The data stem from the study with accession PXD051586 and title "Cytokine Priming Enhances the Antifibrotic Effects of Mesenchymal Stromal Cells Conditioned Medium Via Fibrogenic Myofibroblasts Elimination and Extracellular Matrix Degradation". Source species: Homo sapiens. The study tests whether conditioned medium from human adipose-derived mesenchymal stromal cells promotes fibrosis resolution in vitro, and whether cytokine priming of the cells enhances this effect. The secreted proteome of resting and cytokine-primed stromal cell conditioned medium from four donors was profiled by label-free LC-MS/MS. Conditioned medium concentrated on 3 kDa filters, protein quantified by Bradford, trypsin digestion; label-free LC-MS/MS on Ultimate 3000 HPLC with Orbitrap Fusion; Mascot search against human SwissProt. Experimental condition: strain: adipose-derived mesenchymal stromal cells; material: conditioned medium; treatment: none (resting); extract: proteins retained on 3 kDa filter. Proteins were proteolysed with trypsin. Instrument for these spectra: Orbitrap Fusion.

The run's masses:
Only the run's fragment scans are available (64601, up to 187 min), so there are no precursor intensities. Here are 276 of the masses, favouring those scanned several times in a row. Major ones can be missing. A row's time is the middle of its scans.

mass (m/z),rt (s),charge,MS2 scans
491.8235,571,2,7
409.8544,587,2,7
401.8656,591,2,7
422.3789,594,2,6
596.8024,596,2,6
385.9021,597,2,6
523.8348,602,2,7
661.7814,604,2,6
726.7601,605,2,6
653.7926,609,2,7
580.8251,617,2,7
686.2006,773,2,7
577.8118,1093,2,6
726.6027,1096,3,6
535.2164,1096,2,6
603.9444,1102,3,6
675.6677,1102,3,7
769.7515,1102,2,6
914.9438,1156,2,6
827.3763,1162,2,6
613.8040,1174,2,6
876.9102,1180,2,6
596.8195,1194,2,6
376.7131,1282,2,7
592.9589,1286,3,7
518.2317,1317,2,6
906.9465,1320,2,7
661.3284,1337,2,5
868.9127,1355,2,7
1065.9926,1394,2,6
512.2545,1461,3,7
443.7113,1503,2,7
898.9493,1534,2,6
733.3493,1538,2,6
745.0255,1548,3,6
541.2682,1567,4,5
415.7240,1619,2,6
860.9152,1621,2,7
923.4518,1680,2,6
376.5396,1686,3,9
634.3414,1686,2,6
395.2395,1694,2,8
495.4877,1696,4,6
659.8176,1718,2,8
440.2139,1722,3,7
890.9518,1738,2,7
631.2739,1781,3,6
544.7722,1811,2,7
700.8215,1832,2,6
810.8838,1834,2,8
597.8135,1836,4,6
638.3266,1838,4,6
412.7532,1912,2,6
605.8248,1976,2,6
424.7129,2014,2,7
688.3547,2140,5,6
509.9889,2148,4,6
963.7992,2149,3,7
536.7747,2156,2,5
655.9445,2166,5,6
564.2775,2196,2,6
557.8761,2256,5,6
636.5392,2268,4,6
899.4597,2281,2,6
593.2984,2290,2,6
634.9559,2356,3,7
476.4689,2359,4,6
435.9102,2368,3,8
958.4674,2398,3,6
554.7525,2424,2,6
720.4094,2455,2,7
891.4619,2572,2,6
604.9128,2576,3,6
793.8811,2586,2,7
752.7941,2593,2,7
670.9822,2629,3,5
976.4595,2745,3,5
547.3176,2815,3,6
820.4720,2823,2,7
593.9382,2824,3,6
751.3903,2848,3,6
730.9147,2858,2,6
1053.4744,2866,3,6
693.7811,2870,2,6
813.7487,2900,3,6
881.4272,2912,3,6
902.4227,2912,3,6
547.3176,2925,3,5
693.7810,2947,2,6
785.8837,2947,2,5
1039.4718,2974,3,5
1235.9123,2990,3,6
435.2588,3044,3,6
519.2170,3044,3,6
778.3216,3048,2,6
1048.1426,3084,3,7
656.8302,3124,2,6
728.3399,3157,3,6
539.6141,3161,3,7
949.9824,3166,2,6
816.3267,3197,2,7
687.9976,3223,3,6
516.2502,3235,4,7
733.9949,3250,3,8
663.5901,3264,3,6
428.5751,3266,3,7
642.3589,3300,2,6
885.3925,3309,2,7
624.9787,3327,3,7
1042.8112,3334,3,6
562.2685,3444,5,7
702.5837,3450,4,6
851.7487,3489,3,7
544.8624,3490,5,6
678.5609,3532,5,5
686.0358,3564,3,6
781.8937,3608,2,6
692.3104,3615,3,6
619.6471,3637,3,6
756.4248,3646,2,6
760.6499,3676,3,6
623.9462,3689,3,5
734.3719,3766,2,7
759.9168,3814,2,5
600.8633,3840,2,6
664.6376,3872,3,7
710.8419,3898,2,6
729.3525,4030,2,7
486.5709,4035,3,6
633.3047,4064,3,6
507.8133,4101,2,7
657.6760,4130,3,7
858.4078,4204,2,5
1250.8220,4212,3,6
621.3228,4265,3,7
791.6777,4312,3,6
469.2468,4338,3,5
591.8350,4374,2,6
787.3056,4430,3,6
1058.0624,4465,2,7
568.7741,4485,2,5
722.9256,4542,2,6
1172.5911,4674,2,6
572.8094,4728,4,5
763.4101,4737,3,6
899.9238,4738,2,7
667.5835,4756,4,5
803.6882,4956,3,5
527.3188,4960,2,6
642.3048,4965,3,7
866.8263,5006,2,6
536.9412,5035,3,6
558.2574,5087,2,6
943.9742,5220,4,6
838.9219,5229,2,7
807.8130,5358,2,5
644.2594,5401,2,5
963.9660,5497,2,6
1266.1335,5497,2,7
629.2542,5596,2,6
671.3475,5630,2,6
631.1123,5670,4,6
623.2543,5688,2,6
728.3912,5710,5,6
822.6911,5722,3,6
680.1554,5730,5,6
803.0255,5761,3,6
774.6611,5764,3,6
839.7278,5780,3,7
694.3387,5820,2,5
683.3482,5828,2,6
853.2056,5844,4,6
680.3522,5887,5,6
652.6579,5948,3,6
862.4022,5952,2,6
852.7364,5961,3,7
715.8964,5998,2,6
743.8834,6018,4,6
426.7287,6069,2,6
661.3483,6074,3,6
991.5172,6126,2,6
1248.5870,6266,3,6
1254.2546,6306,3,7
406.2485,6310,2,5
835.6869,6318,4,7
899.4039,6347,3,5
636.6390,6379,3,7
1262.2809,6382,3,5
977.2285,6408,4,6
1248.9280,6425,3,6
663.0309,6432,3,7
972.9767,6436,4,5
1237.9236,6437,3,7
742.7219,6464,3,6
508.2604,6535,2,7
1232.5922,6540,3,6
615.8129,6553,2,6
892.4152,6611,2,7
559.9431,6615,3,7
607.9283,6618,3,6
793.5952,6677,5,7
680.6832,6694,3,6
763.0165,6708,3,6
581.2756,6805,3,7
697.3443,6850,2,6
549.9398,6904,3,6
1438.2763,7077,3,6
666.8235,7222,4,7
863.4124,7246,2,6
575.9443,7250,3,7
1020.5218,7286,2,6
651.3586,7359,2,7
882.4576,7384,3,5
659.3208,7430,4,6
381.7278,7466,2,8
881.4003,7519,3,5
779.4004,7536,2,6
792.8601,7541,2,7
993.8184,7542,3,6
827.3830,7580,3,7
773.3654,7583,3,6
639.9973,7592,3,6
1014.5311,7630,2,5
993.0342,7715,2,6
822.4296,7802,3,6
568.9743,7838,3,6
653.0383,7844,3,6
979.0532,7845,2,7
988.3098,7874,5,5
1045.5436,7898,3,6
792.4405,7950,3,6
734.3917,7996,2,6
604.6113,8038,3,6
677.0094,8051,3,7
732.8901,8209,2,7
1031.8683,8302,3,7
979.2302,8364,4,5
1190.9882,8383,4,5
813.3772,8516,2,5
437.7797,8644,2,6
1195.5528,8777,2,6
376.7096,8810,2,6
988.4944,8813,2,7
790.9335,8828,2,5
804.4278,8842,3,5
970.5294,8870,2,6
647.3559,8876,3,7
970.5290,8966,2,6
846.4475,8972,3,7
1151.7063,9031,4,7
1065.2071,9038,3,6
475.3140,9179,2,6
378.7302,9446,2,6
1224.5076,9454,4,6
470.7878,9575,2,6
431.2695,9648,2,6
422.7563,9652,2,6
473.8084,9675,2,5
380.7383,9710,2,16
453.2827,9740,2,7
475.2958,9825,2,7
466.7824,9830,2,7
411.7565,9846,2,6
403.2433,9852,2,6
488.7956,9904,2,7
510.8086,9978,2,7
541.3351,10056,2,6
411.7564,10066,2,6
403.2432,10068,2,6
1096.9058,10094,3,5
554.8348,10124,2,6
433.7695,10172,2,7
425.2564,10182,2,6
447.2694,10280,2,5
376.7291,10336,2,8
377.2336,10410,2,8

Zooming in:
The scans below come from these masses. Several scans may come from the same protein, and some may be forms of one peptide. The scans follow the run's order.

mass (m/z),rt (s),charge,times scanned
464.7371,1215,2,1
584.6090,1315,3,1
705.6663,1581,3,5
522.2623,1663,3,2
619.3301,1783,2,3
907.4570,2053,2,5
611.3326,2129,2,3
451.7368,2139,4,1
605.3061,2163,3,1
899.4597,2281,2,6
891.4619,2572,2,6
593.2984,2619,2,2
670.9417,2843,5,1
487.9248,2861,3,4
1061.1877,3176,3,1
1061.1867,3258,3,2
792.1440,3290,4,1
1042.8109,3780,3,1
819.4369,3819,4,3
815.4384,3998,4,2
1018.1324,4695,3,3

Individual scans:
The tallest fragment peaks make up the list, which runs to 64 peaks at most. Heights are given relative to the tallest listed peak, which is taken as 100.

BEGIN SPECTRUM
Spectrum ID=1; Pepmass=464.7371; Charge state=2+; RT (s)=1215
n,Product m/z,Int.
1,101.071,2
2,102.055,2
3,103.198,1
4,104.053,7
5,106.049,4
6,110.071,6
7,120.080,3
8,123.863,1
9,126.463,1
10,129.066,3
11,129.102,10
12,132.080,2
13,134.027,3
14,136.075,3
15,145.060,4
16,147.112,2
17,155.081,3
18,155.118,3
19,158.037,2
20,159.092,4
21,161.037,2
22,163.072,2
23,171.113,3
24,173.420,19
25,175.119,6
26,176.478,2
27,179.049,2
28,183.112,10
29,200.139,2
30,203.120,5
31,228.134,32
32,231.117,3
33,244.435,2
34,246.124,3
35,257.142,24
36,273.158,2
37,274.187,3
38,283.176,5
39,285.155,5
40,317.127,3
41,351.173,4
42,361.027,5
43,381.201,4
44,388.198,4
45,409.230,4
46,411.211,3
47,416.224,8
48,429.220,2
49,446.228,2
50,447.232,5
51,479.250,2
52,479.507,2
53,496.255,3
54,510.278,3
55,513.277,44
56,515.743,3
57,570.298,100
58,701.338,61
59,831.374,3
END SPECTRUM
Peaks accounted for:
175.119 y1 +R
416.224 y4 +PGS
513.277 y5 +P
257.142 y5(2+)
570.298 y6 +G
701.338 y7 +M
351.173 y7(2+)
429.220 y9(2+) +GV
129.066 b2 +AG
228.134 b3 +V
496.255 y5-17
101.071 a2
200.139 a3
145.060 int(GS)
155.081 int(GP)
203.120 int(VM-28)
231.117 int(VM)
104.053 imm(M)
What it could be: {"AGVMGPPGSR": 0.99}
Protein: Collagen alpha-2(I) chain (COL1A2, P08123)

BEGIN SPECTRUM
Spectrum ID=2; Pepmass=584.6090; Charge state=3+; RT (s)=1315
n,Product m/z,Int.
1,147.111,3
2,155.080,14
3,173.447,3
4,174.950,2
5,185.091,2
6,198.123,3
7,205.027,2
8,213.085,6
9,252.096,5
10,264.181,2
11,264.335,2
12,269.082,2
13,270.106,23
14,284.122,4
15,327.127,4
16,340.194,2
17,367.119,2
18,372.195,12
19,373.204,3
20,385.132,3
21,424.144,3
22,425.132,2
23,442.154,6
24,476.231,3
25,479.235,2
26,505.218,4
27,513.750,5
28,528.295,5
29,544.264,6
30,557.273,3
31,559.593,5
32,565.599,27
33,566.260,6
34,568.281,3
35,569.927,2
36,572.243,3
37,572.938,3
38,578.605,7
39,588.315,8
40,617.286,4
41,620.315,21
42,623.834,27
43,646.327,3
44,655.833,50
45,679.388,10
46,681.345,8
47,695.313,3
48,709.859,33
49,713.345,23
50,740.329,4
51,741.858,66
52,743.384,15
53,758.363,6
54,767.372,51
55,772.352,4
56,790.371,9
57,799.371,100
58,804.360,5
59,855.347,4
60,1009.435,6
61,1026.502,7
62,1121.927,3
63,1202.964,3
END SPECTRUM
Peaks accounted for:
476.231 y4
646.327 y6 +GL
743.384 y7 +P
372.195 y7(2+)
1026.502 y10 +PGE
513.750 y10(2+)
620.315 y12(2+) +GR
655.833 y13(2+) +A
713.345 y14(2+) +D
741.858 y15(2+) +G
799.371 y16(2+) +N(+0.98)
565.599 y17(3+) +P
155.080 b2 +GP
270.106 b3 +N(+0.98)
327.127 b4 +G
442.154 b5 +D
1009.435 b11
505.218 b11(2+)
679.388 y7-64
340.194 y7-64(2+)
588.315 y12-64(2+)
623.834 y13-64(2+)
681.345 y14-64(2+)
709.859 y15-64(2+)
767.372 y16-64(2+)
790.371 y16-18(2+)
252.096 b3-18
424.144 b5-18
425.132 b5-17
578.605 precursor-18(3+)
185.091 int(PN(+0.98)-28)
213.085 int(PN(+0.98))
284.122 int(PGE)
385.132 int(PN(+0.98)GD)
What it could be: {"GPN(+0.98)GDAGRPGEPGLM(+15.99)GPR": 0.90, "GPN(+0.98)GDAGRPGEPGLMGP(+15.99)R": 0.10}
Too few site-determining ions to place the modification firmly.
Protein: Collagen alpha-2(I) chain (COL1A2, P08123)

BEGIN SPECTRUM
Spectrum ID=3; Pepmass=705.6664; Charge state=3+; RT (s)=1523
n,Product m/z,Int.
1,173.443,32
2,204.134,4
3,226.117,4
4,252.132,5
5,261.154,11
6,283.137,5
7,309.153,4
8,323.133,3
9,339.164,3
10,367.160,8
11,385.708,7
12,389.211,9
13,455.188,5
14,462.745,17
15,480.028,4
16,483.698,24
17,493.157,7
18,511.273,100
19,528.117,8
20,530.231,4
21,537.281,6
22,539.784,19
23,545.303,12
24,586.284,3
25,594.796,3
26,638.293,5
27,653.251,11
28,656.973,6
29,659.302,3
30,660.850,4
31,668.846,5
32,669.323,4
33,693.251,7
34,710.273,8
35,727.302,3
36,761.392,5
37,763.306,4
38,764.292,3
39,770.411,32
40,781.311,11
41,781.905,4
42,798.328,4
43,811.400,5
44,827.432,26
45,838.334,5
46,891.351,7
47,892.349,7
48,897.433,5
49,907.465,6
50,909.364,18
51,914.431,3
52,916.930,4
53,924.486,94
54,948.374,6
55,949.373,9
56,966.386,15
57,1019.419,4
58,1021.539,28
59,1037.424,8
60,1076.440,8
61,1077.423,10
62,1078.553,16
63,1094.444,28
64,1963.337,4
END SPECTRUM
Peaks accounted for:
204.134 y2 +GK
261.154 y3 +G
389.211 y4 +Q
545.303 y6 +GV
770.411 y8 +PQ
385.708 y8(2+)
827.432 y9 +G
924.486 y10 +P
462.745 y10(2+)
1021.539 y11 +P
511.273 y11(2+)
1078.553 y12 +G
539.784 y12(2+)
916.930 y20(2+)
226.117 b3 +GAP
283.137 b4 +G
781.311 b9
838.334 b10 +G
909.364 b11 +A
1037.424 b12 +Q
1094.444 b13 +G
907.465 y10-17
763.306 b9-18
891.351 b11-18
892.349 b11-17
1019.419 b12-18
1076.440 b13-18
1077.423 b13-17
252.132 int(PGP)
309.153 int(GPPG)
367.160 int(PGPD)
What it could be: {"GAPGPDGNN(+0.98)GAQGPPGPQGVQGGK": 0.80, "GAPGPDGN(+0.98)NGAQGPPGPQGVQGGK": 0.10}
Too few site-determining ions to place the modification firmly.
Protein: Collagen alpha-2(I) chain (COL1A2, P08123)

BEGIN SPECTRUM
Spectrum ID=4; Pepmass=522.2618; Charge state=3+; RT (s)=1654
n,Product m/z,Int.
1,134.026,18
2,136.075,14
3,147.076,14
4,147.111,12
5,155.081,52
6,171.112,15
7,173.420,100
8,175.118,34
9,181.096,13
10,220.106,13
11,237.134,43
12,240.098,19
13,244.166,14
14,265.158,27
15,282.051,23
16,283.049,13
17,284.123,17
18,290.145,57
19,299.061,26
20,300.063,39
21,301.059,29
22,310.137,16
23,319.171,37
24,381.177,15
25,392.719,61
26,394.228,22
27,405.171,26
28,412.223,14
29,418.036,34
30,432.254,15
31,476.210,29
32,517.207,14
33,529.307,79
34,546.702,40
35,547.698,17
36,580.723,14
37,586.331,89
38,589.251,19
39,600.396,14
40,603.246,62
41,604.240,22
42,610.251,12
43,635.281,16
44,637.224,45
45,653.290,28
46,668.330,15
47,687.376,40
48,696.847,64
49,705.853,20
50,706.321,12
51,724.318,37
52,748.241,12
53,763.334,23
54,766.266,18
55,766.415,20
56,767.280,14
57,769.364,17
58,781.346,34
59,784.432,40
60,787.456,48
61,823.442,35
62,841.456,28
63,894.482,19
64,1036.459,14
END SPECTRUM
Peaks accounted for:
175.118 y1 +R
319.171 y3 +GS
432.254 y4 +I
529.307 y5 +P
265.158 y5(2+)
586.331 y6 +G
687.376 y7 +T
784.432 y8 +P
392.719 y8(2+)
841.456 y9 +G
705.853 y16(2+)
155.081 b2 +GP
653.290 b8
724.318 b9 +A
781.346 b10 +G
1036.459 b13 +PTG
766.415 y8-18
823.442 y9-18
412.223 y9-18(2+)
894.482 y10-18
696.847 y16-18(2+)
635.281 b8-18
706.321 b9-18
763.334 b10-18
171.112 int(IG)
284.123 int(PGE)
381.177 int(PPGE)
What it could be: {"GPPGESGAAGPTGPIGSR": 0.99}
Protein: Collagen alpha-2(I) chain (COL1A2, P08123)

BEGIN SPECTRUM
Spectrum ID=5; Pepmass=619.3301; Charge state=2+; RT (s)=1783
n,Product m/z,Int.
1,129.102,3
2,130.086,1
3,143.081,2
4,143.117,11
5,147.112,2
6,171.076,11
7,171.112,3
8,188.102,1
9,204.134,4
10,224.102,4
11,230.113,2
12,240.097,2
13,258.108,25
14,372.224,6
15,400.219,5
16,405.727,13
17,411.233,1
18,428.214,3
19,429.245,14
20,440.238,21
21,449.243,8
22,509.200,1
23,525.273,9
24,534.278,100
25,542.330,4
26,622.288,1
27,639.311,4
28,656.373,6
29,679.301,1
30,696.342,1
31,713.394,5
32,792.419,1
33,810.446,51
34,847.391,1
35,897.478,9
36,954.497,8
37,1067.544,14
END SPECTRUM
Peaks accounted for:
147.112 y1 +K
204.134 y2 +G
372.224 y4 +PA
429.245 y5 +G
542.330 y6 +I
656.373 y7 +N
713.394 y8 +G
810.446 y9 +P
405.727 y9(2+)
897.478 y10 +S
449.243 y10(2+)
954.497 y11 +G
1067.544 y12 +P(+15.99)
534.278 y12(2+)
171.112 b2 +GL
428.214 b5 +P(+15.99)GS
129.102 y1-18
130.086 y1-17
440.238 y10-18(2+)
679.301 b8-17
143.117 a2
400.219 a5
143.081 int(P(+15.99)G-28)
171.076 int(P(+15.99)G)
240.097 int(P(+15.99)GS-18)
258.108 int(P(+15.99)GS)
What it could be: {"GLP(+15.99)GSPGNIGPAGK": 0.90}
Protein: Collagen alpha-2(I) chain (COL1A2, P08123)

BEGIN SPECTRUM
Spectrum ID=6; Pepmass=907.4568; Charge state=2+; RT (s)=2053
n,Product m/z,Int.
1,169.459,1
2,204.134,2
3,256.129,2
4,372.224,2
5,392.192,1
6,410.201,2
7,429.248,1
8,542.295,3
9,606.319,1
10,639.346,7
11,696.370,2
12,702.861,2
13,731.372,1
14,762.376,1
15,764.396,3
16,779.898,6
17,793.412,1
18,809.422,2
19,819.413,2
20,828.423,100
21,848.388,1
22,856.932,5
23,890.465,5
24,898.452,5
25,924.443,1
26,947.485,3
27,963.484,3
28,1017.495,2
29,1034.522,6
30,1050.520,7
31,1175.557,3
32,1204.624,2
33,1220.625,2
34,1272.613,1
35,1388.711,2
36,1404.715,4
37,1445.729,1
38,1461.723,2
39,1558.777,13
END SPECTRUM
Peaks accounted for:
204.134 y2 +GK
372.224 y4 +PA
429.248 y5 +G
542.295 y6 +P(+15.99)
639.346 y7 +P
696.370 y8 +G
793.412 y9 +P
890.465 y10 +P
947.485 y11 +G
1034.522 y12 +S
1204.624 y14 +GI
1404.715 y16 +P(+15.99)S
702.861 y16(2+)
1461.723 y17 +G
731.372 y17(2+)
1558.777 y18 +P
779.898 y18(2+)
828.423 y19(2+) +P
856.932 y20(2+) +G
256.129 b3 +TGP
410.201 b5 +PG
924.443 b11
1175.557 b14 +PPG
1272.613 b15 +P
1017.495 y12-17
819.413 y19-18(2+)
392.192 b5-18
762.376 b9-18
898.452 precursor-18(2+)
What it could be: {"TGPPGP(+15.99)SGISGPPGPP(+15.99)GPAGK": 0.60, "TGPPGPSGISGPP(+15.99)GPP(+15.99)GPAGK": 0.05}
Too few site-determining ions to place the modification firmly.
Protein: Collagen alpha-2(I) chain (COL1A2, P08123), if the peptide is right

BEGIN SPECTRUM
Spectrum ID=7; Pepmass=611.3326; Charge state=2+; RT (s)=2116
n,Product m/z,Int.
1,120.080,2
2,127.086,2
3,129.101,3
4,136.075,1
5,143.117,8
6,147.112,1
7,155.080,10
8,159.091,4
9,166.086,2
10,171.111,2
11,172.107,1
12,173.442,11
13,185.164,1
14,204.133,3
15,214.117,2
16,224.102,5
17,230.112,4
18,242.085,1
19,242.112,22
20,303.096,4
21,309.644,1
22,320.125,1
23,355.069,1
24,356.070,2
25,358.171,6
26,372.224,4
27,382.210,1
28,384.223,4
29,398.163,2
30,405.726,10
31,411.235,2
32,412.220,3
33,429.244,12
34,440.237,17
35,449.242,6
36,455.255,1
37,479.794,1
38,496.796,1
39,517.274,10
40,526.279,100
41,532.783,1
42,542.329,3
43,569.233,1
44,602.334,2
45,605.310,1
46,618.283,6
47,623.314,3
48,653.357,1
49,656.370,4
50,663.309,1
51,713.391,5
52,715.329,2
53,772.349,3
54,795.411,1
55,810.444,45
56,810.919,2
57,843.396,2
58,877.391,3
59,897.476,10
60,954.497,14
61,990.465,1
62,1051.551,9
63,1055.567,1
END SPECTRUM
Against scan 5, the neutral mass is about 16.00 Da lighter. Shared peaks include scan 5's y6, y7, y8, y9, y9(2+), y10, y10(2+) and y11. Moved by the same mass, divided by the ion's charge: that scan's b5 to 412.220, y12 to 1051.551, y12(2+) to 526.279.
Peaks accounted for:
147.112 y1 +K
204.133 y2 +G
372.224 y4 +PA
429.244 y5 +G
542.329 y6 +I
656.370 y7 +N
713.391 y8 +G
810.444 y9 +P
405.726 y9(2+)
897.476 y10 +S
449.242 y10(2+)
954.497 y11 +G
1051.551 y12 +P
526.279 y12(2+)
171.111 b2 +GL
412.220 b5 +PGS
129.101 y1-18
440.237 y10-18(2+)
517.274 y12-18(2+)
663.309 b8-17
143.117 a2
384.223 a5
127.086 int(PG-28)
155.080 int(PG)
224.102 int(PGS-18)
242.112 int(PGS)
382.210 int(PGNI)
What it could be: {"GLPGSPGNIGPAGK": 0.99}
Protein: Collagen alpha-2(I) chain (COL1A2, P08123)

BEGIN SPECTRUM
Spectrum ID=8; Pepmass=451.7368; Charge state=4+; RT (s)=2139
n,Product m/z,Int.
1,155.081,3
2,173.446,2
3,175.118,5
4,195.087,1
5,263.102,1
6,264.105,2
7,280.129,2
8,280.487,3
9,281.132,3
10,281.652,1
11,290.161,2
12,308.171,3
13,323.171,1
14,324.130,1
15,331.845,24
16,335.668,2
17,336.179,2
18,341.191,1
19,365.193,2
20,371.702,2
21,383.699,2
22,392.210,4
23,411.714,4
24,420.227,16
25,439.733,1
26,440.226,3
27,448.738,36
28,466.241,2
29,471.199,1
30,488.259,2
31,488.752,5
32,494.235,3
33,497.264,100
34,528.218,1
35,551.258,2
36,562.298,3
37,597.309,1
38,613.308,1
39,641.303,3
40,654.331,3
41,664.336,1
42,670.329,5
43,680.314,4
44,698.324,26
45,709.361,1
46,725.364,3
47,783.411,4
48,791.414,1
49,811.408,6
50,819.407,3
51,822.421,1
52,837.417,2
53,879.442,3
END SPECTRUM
Peaks accounted for:
175.118 y1 +R
336.179 y6(2+)
371.702 y7(2+) +A
420.227 y8(2+) +P
280.487 y8(3+)
448.738 y9(2+) +G
497.264 y10(2+) +P
331.845 y10(3+)
308.171 b3 +GLH
365.193 b4 +G
494.235 b5 +E
641.303 b6 +F
698.324 b7 +G
811.408 b8 +L
597.309 y5-17
654.331 y6-17
725.364 y7-17
822.421 y8-17
411.714 y8-17(2+)
879.442 y9-17
439.733 y9-18(2+)
440.226 y9-17(2+)
488.259 y10-18(2+)
488.752 y10-17(2+)
290.161 b3-18
680.314 b7-18
466.241 a5
613.308 a6
670.329 a7
783.411 a8
155.081 int(PG)
195.087 int(HG)
323.171 int(PGPA)
324.130 int(HGE)
471.199 int(HGEF)
What it could be: {"GLHGEFGLPGPAGPRGER": 0.99}
Protein: Collagen alpha-2(I) chain (COL1A2, P08123)

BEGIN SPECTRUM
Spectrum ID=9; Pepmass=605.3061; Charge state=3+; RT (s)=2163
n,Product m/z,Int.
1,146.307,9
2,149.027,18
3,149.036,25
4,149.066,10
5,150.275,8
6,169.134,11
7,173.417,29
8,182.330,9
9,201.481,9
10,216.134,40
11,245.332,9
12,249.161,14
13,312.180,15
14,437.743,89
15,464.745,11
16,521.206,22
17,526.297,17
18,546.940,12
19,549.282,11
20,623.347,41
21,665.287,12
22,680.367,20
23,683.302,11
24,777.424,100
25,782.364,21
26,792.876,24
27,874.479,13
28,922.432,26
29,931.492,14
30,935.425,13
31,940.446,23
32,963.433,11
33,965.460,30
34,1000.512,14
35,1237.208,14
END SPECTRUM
Peaks accounted for:
526.297 y6
623.347 y7 +P
312.180 y7(2+)
680.367 y8 +G
777.424 y9 +P
874.479 y10 +P
437.743 y10(2+)
931.492 y11 +G
683.302 b8
940.446 b11 +ISG
1000.512 y12-18
665.287 b8-18
922.432 b11-18
What it could be: {"TGP(+15.99)P(+15.99)GPSGISGPPGPPGPAGK": 0.20, "TGPP(+15.99)GP(+15.99)SGISGPPGPPGPAGK": 0.20}
Too few site-determining ions to place the modification firmly.
Protein: Collagen alpha-2(I) chain (COL1A2, P08123), if the peptide is right

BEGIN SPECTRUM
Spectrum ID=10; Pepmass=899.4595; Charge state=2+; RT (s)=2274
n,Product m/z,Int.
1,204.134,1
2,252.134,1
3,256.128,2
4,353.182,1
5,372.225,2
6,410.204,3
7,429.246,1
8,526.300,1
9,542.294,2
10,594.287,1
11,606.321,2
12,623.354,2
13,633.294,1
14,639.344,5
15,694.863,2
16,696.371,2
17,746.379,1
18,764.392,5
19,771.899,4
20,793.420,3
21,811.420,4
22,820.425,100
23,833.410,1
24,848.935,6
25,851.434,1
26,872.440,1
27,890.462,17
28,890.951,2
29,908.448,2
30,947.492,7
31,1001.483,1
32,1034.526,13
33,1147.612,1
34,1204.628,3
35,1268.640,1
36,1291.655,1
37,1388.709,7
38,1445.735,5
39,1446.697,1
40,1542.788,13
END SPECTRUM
Peaks accounted for:
204.134 y2 +GK
372.225 y4 +PA
429.246 y5 +G
542.294 y6 +P(+15.99)
639.344 y7 +P
696.371 y8 +G
793.420 y9 +P
890.462 y10 +P
947.492 y11 +G
1034.526 y12 +S
1147.612 y13 +I
1204.628 y14 +G
1291.655 y15 +S
1388.709 y16 +P
694.863 y16(2+)
1445.735 y17 +G
1542.788 y18 +P
771.899 y18(2+)
820.425 y19(2+) +P
848.935 y20(2+) +G
256.128 b3 +TGP
353.182 b4 +P
410.204 b5 +G
594.287 b7 +PS
764.392 b9 +GI
851.434 b10 +S
908.448 b11 +G
811.420 y19-18(2+)
633.294 b8-18
746.379 b9-18
833.410 b10-18
890.951 precursor-17(2+)
252.134 int(GPP)
What it could be: {"TGPPGPSGISGPPGPP(+15.99)GPAGK": 0.65}
Protein: Collagen alpha-2(I) chain (COL1A2, P08123), if the peptide is right

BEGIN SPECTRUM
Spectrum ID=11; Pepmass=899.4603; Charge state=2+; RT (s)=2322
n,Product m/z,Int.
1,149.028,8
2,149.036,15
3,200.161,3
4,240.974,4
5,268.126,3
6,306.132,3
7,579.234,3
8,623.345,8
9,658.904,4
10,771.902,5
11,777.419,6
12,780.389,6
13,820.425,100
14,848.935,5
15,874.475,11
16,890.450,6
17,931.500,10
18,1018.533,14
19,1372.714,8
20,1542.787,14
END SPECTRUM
Peaks accounted for:
623.345 y7
777.419 y9 +PG
874.475 y10 +P
931.500 y11 +G
1018.533 y12 +S
1372.714 y16
1542.787 y18 +P(+15.99)G
771.902 y18(2+)
820.425 y19(2+) +P
848.935 y20(2+) +G
780.389 b9
890.450 precursor-18(2+)
268.126 int(GPP(+15.99))
What it could be: {"TGPP(+15.99)GPSGISGPPGPPGPAGK": 0.40}
Protein: Collagen alpha-2(I) chain (COL1A2, P08123), if the peptide is right

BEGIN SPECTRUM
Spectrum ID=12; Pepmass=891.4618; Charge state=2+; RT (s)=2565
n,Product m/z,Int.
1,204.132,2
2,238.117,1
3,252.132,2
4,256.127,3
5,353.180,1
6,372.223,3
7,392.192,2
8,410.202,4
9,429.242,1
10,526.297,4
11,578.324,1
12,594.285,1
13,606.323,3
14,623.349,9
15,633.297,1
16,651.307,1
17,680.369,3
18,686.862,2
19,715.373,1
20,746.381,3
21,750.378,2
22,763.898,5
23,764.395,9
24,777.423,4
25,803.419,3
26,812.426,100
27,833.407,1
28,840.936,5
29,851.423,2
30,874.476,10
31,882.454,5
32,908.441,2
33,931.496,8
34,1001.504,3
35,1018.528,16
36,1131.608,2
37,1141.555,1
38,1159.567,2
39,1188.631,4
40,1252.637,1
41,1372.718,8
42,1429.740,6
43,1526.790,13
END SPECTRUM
Peaks accounted for:
204.132 y2 +GK
372.223 y4 +PA
429.242 y5 +G
526.297 y6 +P
623.349 y7 +P
680.369 y8 +G
777.423 y9 +P
874.476 y10 +P
931.496 y11 +G
1018.528 y12 +S
1131.608 y13 +I
1188.631 y14 +G
1372.718 y16 +PS
686.862 y16(2+)
1429.740 y17 +G
715.373 y17(2+)
1526.790 y18 +P
763.898 y18(2+)
812.426 y19(2+) +P
840.936 y20(2+) +G
256.127 b3 +TGP
353.180 b4 +P
410.202 b5 +G
594.285 b7 +PS
651.307 b8 +G
764.395 b9 +I
851.423 b10 +S
908.441 b11 +G
1159.567 b14 +PPG
606.323 y7-17
1001.504 y12-17
803.419 y19-18(2+)
238.117 b3-18
392.192 b5-18
633.297 b8-18
746.381 b9-18
833.407 b10-18
1141.555 b14-18
882.454 precursor-18(2+)
252.132 int(GPP)
What it could be: {"TGPPGPSGISGPPGPPGPAGK": 0.99}
Protein: Collagen alpha-2(I) chain (COL1A2, P08123)

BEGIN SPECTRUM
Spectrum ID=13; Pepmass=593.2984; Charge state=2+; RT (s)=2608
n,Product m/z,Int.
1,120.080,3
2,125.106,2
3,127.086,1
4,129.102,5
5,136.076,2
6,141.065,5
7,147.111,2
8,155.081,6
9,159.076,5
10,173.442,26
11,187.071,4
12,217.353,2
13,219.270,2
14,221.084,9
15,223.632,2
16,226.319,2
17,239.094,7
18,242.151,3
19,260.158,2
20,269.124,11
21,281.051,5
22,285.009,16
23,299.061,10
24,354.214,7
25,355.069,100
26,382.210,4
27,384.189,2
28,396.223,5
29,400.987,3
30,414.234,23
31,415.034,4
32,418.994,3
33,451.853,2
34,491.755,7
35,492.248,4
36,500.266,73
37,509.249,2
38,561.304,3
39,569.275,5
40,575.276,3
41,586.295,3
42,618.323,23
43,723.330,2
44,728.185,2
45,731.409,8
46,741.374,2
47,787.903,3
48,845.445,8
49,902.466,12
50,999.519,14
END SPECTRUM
Peaks accounted for:
147.111 y1 +K
260.158 y2 +P(+15.99)
414.234 y4 +PG
561.304 y5 +F
618.323 y6 +G
731.409 y7 +I
845.445 y8 +N
902.466 y9 +G
999.519 y10 +P
500.266 y10(2+)
187.071 b2 +GE
129.102 y1-18
242.151 y2-18
396.223 y4-18
491.755 y10-17(2+)
159.076 a2
127.086 int(PG-28)
155.081 int(PG)
269.124 int(PGN)
382.210 int(PGNI)
586.295 int(PGNIGF)
120.080 imm(F)
What it could be: {"GEPGNIGFPGP(+15.99)K": 0.55, "GEPGNIGFP(+15.99)GPK": 0.20}
Too few site-determining ions to place the modification firmly.
Protein: Collagen alpha-2(I) chain (COL1A2, P08123), if the peptide is right

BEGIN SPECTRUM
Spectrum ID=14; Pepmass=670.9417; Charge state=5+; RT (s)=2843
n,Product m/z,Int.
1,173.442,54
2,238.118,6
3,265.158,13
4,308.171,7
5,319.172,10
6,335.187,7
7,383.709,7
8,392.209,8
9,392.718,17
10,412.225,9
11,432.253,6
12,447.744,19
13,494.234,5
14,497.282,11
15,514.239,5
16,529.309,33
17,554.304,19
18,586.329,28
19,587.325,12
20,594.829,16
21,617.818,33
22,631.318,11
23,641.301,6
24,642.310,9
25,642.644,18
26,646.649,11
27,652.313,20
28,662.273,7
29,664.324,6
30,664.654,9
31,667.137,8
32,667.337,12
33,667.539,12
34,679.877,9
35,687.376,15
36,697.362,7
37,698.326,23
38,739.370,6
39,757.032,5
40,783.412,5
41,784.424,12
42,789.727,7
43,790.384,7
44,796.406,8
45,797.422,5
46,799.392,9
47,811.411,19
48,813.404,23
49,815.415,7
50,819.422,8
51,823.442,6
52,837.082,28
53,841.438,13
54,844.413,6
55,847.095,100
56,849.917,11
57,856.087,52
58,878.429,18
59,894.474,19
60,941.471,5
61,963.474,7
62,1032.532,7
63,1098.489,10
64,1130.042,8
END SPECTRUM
Peaks accounted for:
319.172 y3 +GSR
432.253 y4 +I
529.309 y5 +P
265.158 y5(2+)
586.329 y6 +G
687.376 y7 +T
784.424 y8 +P
392.718 y8(2+)
847.095 y28(3+)
308.171 b3 +GLH
494.234 b5 +GE
641.301 b6 +F
698.326 b7 +G
811.411 b8 +L
815.415 b17(2+)
789.727 b25(3+)
813.404 b26(3+) +A
837.082 b27(3+) +A
856.087 b28(3+) +G
335.187 y7-18(2+)
383.709 y8-18(2+)
823.442 y9-18
412.225 y9-18(2+)
894.474 y10-18
447.744 y10-18(2+)
783.412 a8
667.137 precursor-18(5+)
667.337 precursor-17(5+)
642.310 b6 M+1
667.539 precursor-17(5+) M+1
What it could be: {"GLHGEFGLPGPAGPRGERGPPGESGAAGPTGPIGSR via the M+1 peak": 0.90}
Protein: Collagen alpha-2(I) chain (COL1A2, P08123)

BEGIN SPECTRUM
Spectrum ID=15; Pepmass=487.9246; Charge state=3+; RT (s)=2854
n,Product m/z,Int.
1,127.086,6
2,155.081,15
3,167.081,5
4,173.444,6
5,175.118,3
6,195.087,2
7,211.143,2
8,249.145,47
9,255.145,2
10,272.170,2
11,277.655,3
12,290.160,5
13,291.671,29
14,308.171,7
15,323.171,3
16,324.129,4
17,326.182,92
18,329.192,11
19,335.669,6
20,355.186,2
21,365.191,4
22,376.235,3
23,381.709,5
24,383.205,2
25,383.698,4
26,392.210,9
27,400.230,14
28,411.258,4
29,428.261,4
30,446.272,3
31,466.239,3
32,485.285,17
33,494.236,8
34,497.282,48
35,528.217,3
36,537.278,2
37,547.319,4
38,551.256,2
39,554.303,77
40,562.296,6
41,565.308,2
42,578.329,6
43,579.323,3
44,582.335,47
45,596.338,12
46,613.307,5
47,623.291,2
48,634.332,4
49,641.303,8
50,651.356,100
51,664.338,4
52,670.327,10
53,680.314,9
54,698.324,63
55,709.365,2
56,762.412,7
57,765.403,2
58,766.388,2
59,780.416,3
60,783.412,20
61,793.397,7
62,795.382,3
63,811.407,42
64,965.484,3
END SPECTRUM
Compared with scan 8, the neutral mass is about 342.17 Da lighter. Recurring here: that scan's b3, b4, b5, b6, b7, b8 and y1. Shifted by that mass, divided by the ion's charge: scan 8's y8(2+) to 249.145 (y5(2+) here), y9(2+) to 277.655 (y6(2+) here), y10(2+) to 326.182 (y7(2+) here).
Peaks accounted for:
175.118 y1 +R
272.170 y2 +P
329.192 y3 +G
400.230 y4 +A
497.282 y5 +P
249.145 y5(2+)
554.303 y6 +G
277.655 y6(2+)
651.356 y7 +P
326.182 y7(2+)
308.171 b3 +GLH
365.191 b4 +G
494.236 b5 +E
641.303 b6 +F
698.324 b7 +G
811.407 b8 +L
965.484 b10 +PG
255.145 y2-17
383.205 y4-17
537.278 y6-17
634.332 y7-17
290.160 b3-18
623.291 b6-18
680.314 b7-18
793.397 b8-18
466.239 a5
613.307 a6
670.327 a7
783.412 a8
127.086 int(PG-28)
155.081 int(PG)
195.087 int(HG)
211.143 int(LP)
323.171 int(PGPA)
324.129 int(HGE)
What it could be: {"GLHGEFGLPGPAGPR": 0.99}
Protein: Collagen alpha-2(I) chain (COL1A2, P08123)

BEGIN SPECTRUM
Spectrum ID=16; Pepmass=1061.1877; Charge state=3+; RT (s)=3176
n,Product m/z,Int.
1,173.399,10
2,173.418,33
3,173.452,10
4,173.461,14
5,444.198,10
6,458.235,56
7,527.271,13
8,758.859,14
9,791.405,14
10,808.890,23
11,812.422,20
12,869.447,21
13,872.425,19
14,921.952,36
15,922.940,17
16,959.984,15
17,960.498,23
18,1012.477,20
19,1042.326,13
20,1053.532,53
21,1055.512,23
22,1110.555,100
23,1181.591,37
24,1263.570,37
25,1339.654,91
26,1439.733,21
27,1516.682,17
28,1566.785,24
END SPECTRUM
Peaks accounted for:
458.235 y4
812.422 y8
869.447 y9 +G
1053.532 y11 +PS
527.271 y11(2+)
1110.555 y12 +G
1181.591 y13 +A
1339.654 y15 +GT
1566.785 y18 +GAV
1263.570 b14
1516.682 b17 +PGV
758.859 b17(2+)
872.425 b20(2+) +VGA
921.952 b21(2+) +V
1055.512 precursor-17(3+)
What it could be: {"GPSGPP(+15.99)GPDGNKGEPGVVGAVGTAGPSGPSGLPGER": 0.30}
Protein: Collagen alpha-2(I) chain (COL1A2, P08123), if the peptide is right

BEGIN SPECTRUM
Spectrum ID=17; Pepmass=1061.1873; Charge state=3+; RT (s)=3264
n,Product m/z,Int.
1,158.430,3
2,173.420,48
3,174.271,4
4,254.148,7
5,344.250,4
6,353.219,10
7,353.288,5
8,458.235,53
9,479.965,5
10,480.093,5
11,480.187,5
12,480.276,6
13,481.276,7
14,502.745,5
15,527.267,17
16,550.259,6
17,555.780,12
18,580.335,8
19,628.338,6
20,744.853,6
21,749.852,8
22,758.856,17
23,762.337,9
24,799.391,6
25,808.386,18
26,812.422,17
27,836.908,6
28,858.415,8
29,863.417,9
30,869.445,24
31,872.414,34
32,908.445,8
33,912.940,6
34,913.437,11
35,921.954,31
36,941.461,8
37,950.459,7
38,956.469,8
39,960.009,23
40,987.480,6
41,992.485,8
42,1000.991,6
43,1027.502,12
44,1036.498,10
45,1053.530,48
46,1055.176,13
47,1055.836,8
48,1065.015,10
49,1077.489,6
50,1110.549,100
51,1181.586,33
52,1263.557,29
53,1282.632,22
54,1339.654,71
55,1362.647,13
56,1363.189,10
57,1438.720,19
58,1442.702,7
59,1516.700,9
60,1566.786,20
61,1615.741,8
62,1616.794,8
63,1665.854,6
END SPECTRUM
Peaks accounted for:
458.235 y4
628.338 y6 +GL
812.422 y8 +PS
869.445 y9 +G
956.469 y10 +S
1053.530 y11 +P
527.267 y11(2+)
1110.549 y12 +G
555.780 y12(2+)
1181.586 y13 +A
1282.632 y14 +T
1339.654 y15 +G
1438.720 y16 +V
1566.786 y18 +GA
1665.854 y19 +V
960.009 y22(2+) +PGV
1077.489 b12
1263.557 b14 +GE
1516.700 b17 +PGV
758.856 b17(2+)
808.386 b18(2+) +V
836.908 b19(2+) +G
872.414 b20(2+) +A
921.954 b21(2+) +V
950.459 b22(2+) +G
1000.991 b23(2+) +T
1036.498 b24(2+) +A
1065.015 b25(2+) +G
1362.647 b32(2+)
749.852 b17-18(2+)
799.391 b18-18(2+)
863.417 b20-18(2+)
912.940 b21-18(2+)
913.437 b21-17(2+)
941.461 b22-18(2+)
992.485 b23-17(2+)
1027.502 b24-18(2+)
1055.176 precursor-18(3+)
254.148 int(PGV)
353.219 int(PGVV)
481.276 int(PGVVGA)
What it could be: {"GPSGPP(+15.99)GPDGNKGEPGVVGAVGTAGPSGPSGLPGER": 0.20, "GPSGPPGP(+15.99)DGNKGEPGVVGAVGTAGPSGPSGLPGER": 0.10}
Too few site-determining ions to place the modification firmly.
Protein: Collagen alpha-2(I) chain (COL1A2, P08123), if the peptide is right

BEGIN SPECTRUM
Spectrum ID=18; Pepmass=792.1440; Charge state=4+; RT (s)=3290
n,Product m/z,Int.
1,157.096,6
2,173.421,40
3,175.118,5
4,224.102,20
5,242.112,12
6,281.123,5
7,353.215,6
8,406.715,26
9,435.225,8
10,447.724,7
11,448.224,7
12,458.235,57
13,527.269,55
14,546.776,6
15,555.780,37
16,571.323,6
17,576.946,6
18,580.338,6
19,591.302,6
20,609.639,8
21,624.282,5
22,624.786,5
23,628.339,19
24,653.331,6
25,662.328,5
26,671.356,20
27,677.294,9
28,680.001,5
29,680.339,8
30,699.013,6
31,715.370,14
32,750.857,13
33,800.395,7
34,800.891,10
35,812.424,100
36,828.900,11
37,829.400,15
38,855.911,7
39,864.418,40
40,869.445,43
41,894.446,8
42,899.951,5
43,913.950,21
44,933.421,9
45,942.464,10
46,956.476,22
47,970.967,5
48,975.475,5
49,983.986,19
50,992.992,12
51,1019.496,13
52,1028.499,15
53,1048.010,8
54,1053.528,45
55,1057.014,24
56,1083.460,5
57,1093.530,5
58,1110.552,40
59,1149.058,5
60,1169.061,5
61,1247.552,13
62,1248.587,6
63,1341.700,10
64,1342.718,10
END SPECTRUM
Peaks accounted for:
175.118 y1 +R
458.235 y4 +PGE
571.323 y5 +L
628.339 y6 +G
715.370 y7 +S
812.424 y8 +P
406.715 y8(2+)
869.445 y9 +G
435.225 y9(2+)
956.476 y10 +S
1053.528 y11 +P
527.269 y11(2+)
1110.552 y12 +G
555.780 y12(2+)
591.302 y13(2+) +A
975.475 y33(3+)
242.112 b3 +GPS
1247.552 b14
624.282 b14(2+)
750.857 b17(2+) +PGV
800.395 b18(2+) +V
828.900 b19(2+) +G
864.418 b20(2+) +A
913.950 b21(2+) +V
942.464 b22(2+) +G
992.992 b23(2+) +T
1028.499 b24(2+) +A
1057.014 b25(2+) +G
1149.058 b27(2+) +PS
1093.530 y12-17
546.776 y12-18(2+)
224.102 b3-18
281.123 b4-18
855.911 b20-17(2+)
983.986 b23-18(2+)
1019.496 b24-18(2+)
1048.010 b25-18(2+)
1169.061 b28-17(2+)
157.096 int(GV)
353.215 int(PGVV)
624.786 b14(2+) M+1
800.891 b18(2+) M+1
829.400 b19(2+) M+1
What it could be: {"GPSGPPGPDGNKGEPGVVGAVGTAGPSGPSGLPGER": 0.99}
Protein: Collagen alpha-2(I) chain (COL1A2, P08123)

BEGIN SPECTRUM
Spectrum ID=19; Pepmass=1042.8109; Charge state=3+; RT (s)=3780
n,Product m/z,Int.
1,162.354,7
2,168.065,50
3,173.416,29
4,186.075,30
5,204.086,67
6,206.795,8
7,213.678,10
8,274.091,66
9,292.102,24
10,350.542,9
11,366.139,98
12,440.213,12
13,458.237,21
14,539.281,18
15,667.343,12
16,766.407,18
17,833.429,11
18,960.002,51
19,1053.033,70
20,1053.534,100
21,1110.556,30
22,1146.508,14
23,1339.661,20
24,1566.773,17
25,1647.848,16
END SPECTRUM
Peaks accounted for: no assignments
What it could be: unknown

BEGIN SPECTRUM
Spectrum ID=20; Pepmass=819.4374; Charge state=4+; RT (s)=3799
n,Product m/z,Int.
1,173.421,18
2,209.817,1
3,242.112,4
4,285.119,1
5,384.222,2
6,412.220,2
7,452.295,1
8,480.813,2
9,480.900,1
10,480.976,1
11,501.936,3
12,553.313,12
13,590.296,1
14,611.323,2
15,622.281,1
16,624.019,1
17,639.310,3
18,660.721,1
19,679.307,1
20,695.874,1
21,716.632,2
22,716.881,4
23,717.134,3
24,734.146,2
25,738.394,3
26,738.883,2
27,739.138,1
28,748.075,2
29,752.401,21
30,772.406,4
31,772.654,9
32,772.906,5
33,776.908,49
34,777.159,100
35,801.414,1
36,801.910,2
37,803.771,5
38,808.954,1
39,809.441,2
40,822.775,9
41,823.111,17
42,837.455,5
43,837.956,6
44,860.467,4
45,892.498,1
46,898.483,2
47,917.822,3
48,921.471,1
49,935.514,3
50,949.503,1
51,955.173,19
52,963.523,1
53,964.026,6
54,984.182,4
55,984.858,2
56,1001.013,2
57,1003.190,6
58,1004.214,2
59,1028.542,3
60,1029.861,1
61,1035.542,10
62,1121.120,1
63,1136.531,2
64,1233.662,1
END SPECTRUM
Peaks accounted for:
892.498 y10
553.313 y12(2+) +GR
695.874 y15(2+) +GID
752.401 y16(2+) +P(+15.99)
501.936 y16(3+)
837.455 y18(2+) +GL
935.514 y20(2+) +PV
624.019 y20(3+)
964.026 y21(2+) +G
1028.542 y22(2+) +E
803.771 y26(3+)
1233.662 y27(2+) +G
822.775 y27(3+)
860.467 y28(3+) +I
898.483 y29(3+) +N
955.173 y31(3+) +P(+15.99)G
984.182 y32(3+) +S
1003.190 y33(3+) +G
1035.542 y34(3+) +P
776.908 y34(4+)
412.220 b5
801.414 b18(2+)
679.307 b8-17
384.222 a5
242.112 int(PGS)
285.119 int(P(+15.99)GN)
777.159 y34(4+) M+1
801.910 b18(2+) M+1
823.111 y27(3+) M+1
837.956 y18(2+) M+1
What it could be: {"GLPGSP(+15.99)GNIGPAGKEGPVGLP(+15.99)GIDGRPGPIGPAGAR": 0.60, "GLP(+15.99)GSPGNIGPAGKEGPVGLP(+15.99)GIDGRPGPIGPAGAR": 0.05}
Too few site-determining ions to place the modification firmly.
Protein: Collagen alpha-2(I) chain (COL1A2, P08123), if the peptide is right

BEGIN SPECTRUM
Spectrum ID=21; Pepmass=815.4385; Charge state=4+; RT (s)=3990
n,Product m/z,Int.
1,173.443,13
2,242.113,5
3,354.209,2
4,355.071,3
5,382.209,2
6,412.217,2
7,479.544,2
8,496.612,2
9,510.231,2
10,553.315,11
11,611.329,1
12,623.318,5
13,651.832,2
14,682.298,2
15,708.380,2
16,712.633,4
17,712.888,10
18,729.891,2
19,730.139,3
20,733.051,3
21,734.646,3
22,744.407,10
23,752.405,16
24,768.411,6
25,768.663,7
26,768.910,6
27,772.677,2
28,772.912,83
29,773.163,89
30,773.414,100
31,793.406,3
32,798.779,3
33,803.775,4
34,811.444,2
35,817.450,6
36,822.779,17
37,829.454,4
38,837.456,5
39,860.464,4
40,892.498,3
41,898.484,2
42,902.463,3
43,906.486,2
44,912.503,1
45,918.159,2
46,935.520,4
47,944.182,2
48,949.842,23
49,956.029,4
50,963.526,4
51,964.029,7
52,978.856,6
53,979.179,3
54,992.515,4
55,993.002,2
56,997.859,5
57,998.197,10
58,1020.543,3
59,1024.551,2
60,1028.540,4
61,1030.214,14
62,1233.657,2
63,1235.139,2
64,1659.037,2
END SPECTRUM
Peaks accounted for:
892.498 y10
553.315 y12(2+) +GR
752.405 y16(2+)
837.456 y18(2+) +GL
935.520 y20(2+) +PV
964.029 y21(2+) +G
1028.540 y22(2+) +E
803.775 y26(3+)
1233.657 y27(2+) +G
822.779 y27(3+)
860.464 y28(3+) +I
898.484 y29(3+) +N
949.842 y31(3+) +PG
978.856 y32(3+) +S
997.859 y33(3+) +G
1030.214 y34(3+) +P
772.912 y34(4+)
412.217 b5
242.113 int(PGS)
382.209 int(PGNI)
510.231 int(PGSPGN)
773.163 y34(4+) M+1
773.414 y34(4+) M+2
998.197 y33(3+) M+1
What it could be: {"GLPGSPGNIGPAGKEGPVGLP(+15.99)GIDGRPGPIGPAGAR": 0.35}
Protein: Collagen alpha-2(I) chain (COL1A2, P08123), if the peptide is right

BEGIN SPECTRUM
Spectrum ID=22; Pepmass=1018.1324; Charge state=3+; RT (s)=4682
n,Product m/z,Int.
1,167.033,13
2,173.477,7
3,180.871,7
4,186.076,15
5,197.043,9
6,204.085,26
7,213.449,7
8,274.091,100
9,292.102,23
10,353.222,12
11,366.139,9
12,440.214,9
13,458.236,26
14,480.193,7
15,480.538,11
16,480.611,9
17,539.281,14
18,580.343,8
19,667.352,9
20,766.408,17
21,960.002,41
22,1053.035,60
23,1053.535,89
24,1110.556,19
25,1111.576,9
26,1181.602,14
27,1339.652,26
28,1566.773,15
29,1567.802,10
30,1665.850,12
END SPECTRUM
Peaks accounted for: no assignments
What it could be: no peptide assigned

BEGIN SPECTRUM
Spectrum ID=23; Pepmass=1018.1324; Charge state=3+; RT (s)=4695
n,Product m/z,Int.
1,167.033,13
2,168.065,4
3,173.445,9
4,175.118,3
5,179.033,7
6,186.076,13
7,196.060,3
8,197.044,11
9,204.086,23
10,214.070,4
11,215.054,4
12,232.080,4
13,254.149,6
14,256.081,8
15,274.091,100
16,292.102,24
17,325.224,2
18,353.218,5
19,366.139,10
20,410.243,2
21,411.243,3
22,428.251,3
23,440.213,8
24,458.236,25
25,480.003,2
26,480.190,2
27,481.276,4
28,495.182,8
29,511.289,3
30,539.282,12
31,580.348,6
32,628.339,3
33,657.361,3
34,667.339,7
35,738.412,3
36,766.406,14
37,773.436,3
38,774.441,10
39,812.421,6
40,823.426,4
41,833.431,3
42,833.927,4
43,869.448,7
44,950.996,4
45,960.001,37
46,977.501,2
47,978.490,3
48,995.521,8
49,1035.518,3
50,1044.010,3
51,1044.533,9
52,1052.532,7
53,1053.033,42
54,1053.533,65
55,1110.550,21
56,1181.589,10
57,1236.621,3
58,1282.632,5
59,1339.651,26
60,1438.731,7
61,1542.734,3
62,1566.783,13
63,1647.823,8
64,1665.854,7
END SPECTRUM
Peaks accounted for:
175.118 y1 +R
458.236 y4 +PGE
628.339 y6 +GL
812.421 y8 +PS
869.448 y9 +G
1053.533 y11 +PS
1110.550 y12 +G
1181.589 y13 +A
1282.632 y14 +T
1339.651 y15 +G
1438.731 y16 +V
1566.783 y18 +GA
1665.854 y19 +V
833.431 y19(2+)
960.001 y22(2+) +PGV
440.213 b5
539.282 b6 +V
667.339 b8 +GA
766.406 b9 +V
823.426 b10 +G
995.521 b12 +TA
1052.532 b13 +G
1236.621 b15 +PS
1647.823 b20
1035.518 y11-18
950.996 y22-18(2+)
977.501 b12-18
511.289 a6
738.412 a9
168.065 oxonium HexNAc-2H2O
186.076 oxonium HexNAc-H2O
204.086 oxonium HexNAc
274.091 oxonium NeuAc-H2O
292.102 oxonium NeuAc
366.139 oxonium HexHexNAc
1053.033 Y0(2+)
254.149 int(PGV)
353.218 int(PGVV)
481.276 int(PGVVGA)
833.927 y19(2+) M+1
What it could be: {"GEPGVVGAVGTAGPSGPSGLPGER with O-linked sugar of composition HexNAc1Hex1NeuAc2 (+947.323 Da); the site is not settled": 0.90}
Protein: Collagen alpha-2(I) chain (COL1A2, P08123)

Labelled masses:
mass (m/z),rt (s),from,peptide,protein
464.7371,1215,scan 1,AGVMGPPGSR,COL1A2
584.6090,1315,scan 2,GPN(+0.98)GDAGRPGEPGLM(+15.99)GPR (site uncertain),COL1A2
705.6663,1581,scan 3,GAPGPDGNN(+0.98)GAQGPPGPQGVQGGK (site uncertain),COL1A2
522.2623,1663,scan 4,GPPGESGAAGPTGPIGSR,COL1A2
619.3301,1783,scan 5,GLP(+15.99)GSPGNIGPAGK,COL1A2
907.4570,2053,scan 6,TGPPGP(+15.99)SGISGPPGPP(+15.99)GPAGK (uncertain),"COL1A2, if the peptide is right"
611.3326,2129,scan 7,GLPGSPGNIGPAGK,COL1A2
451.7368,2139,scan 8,GLHGEFGLPGPAGPRGER,COL1A2
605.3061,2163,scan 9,TGP(+15.99)P(+15.99)GPSGISGPPGPPGPAGK (only a guess),"COL1A2, if the peptide is right"
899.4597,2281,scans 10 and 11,TGPPGPSGISGPPGPP(+15.99)GPAGK (uncertain),"COL1A2, if the peptide is right"
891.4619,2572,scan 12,TGPPGPSGISGPPGPPGPAGK,COL1A2
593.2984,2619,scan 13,GEPGNIGFPGP(+15.99)K (uncertain),"COL1A2, if the peptide is right"
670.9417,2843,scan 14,GLHGEFGLPGPAGPRGERGPPGESGAAGPTGPIGSR via the M+1 peak,COL1A2
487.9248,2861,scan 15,GLHGEFGLPGPAGPR,COL1A2
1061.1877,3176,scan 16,GPSGPP(+15.99)GPDGNKGEPGVVGAVGTAGPSGPSGLPGER (only a guess),"COL1A2, if the peptide is right"
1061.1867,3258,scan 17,GPSGPP(+15.99)GPDGNKGEPGVVGAVGTAGPSGPSGLPGER (only a guess),"COL1A2, if the peptide is right"
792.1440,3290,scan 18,GPSGPPGPDGNKGEPGVVGAVGTAGPSGPSGLPGER,COL1A2
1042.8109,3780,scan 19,unknown,-
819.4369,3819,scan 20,GLPGSP(+15.99)GNIGPAGKEGPVGLP(+15.99)GIDGRPGPIGPAGAR (uncertain),"COL1A2, if the peptide is right"
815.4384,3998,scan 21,GLPGSPGNIGPAGKEGPVGLP(+15.99)GIDGRPGPIGPAGAR (only a guess),"COL1A2, if the peptide is right"
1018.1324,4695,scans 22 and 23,GEPGVVGAVGTAGPSGPSGLPGER with O-linked sugar of composition HexNAc1Hex1NeuAc2 (+947.323 Da); the site is not settled,COL1A2

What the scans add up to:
- Scans 1, 2, 3, 4, 5, 7, 8, 12, 14, 15, 18 and 23: 11 peptides of Collagen alpha-2(I) chain (COL1A2, P08123). These scans cover residues 414-423, 433-464, 520-543, 574-645 and 795-815 of its 1366 residues. Scans 6, 9, 10, 11, 13, 16, 17, 20 and 21 may belong here too.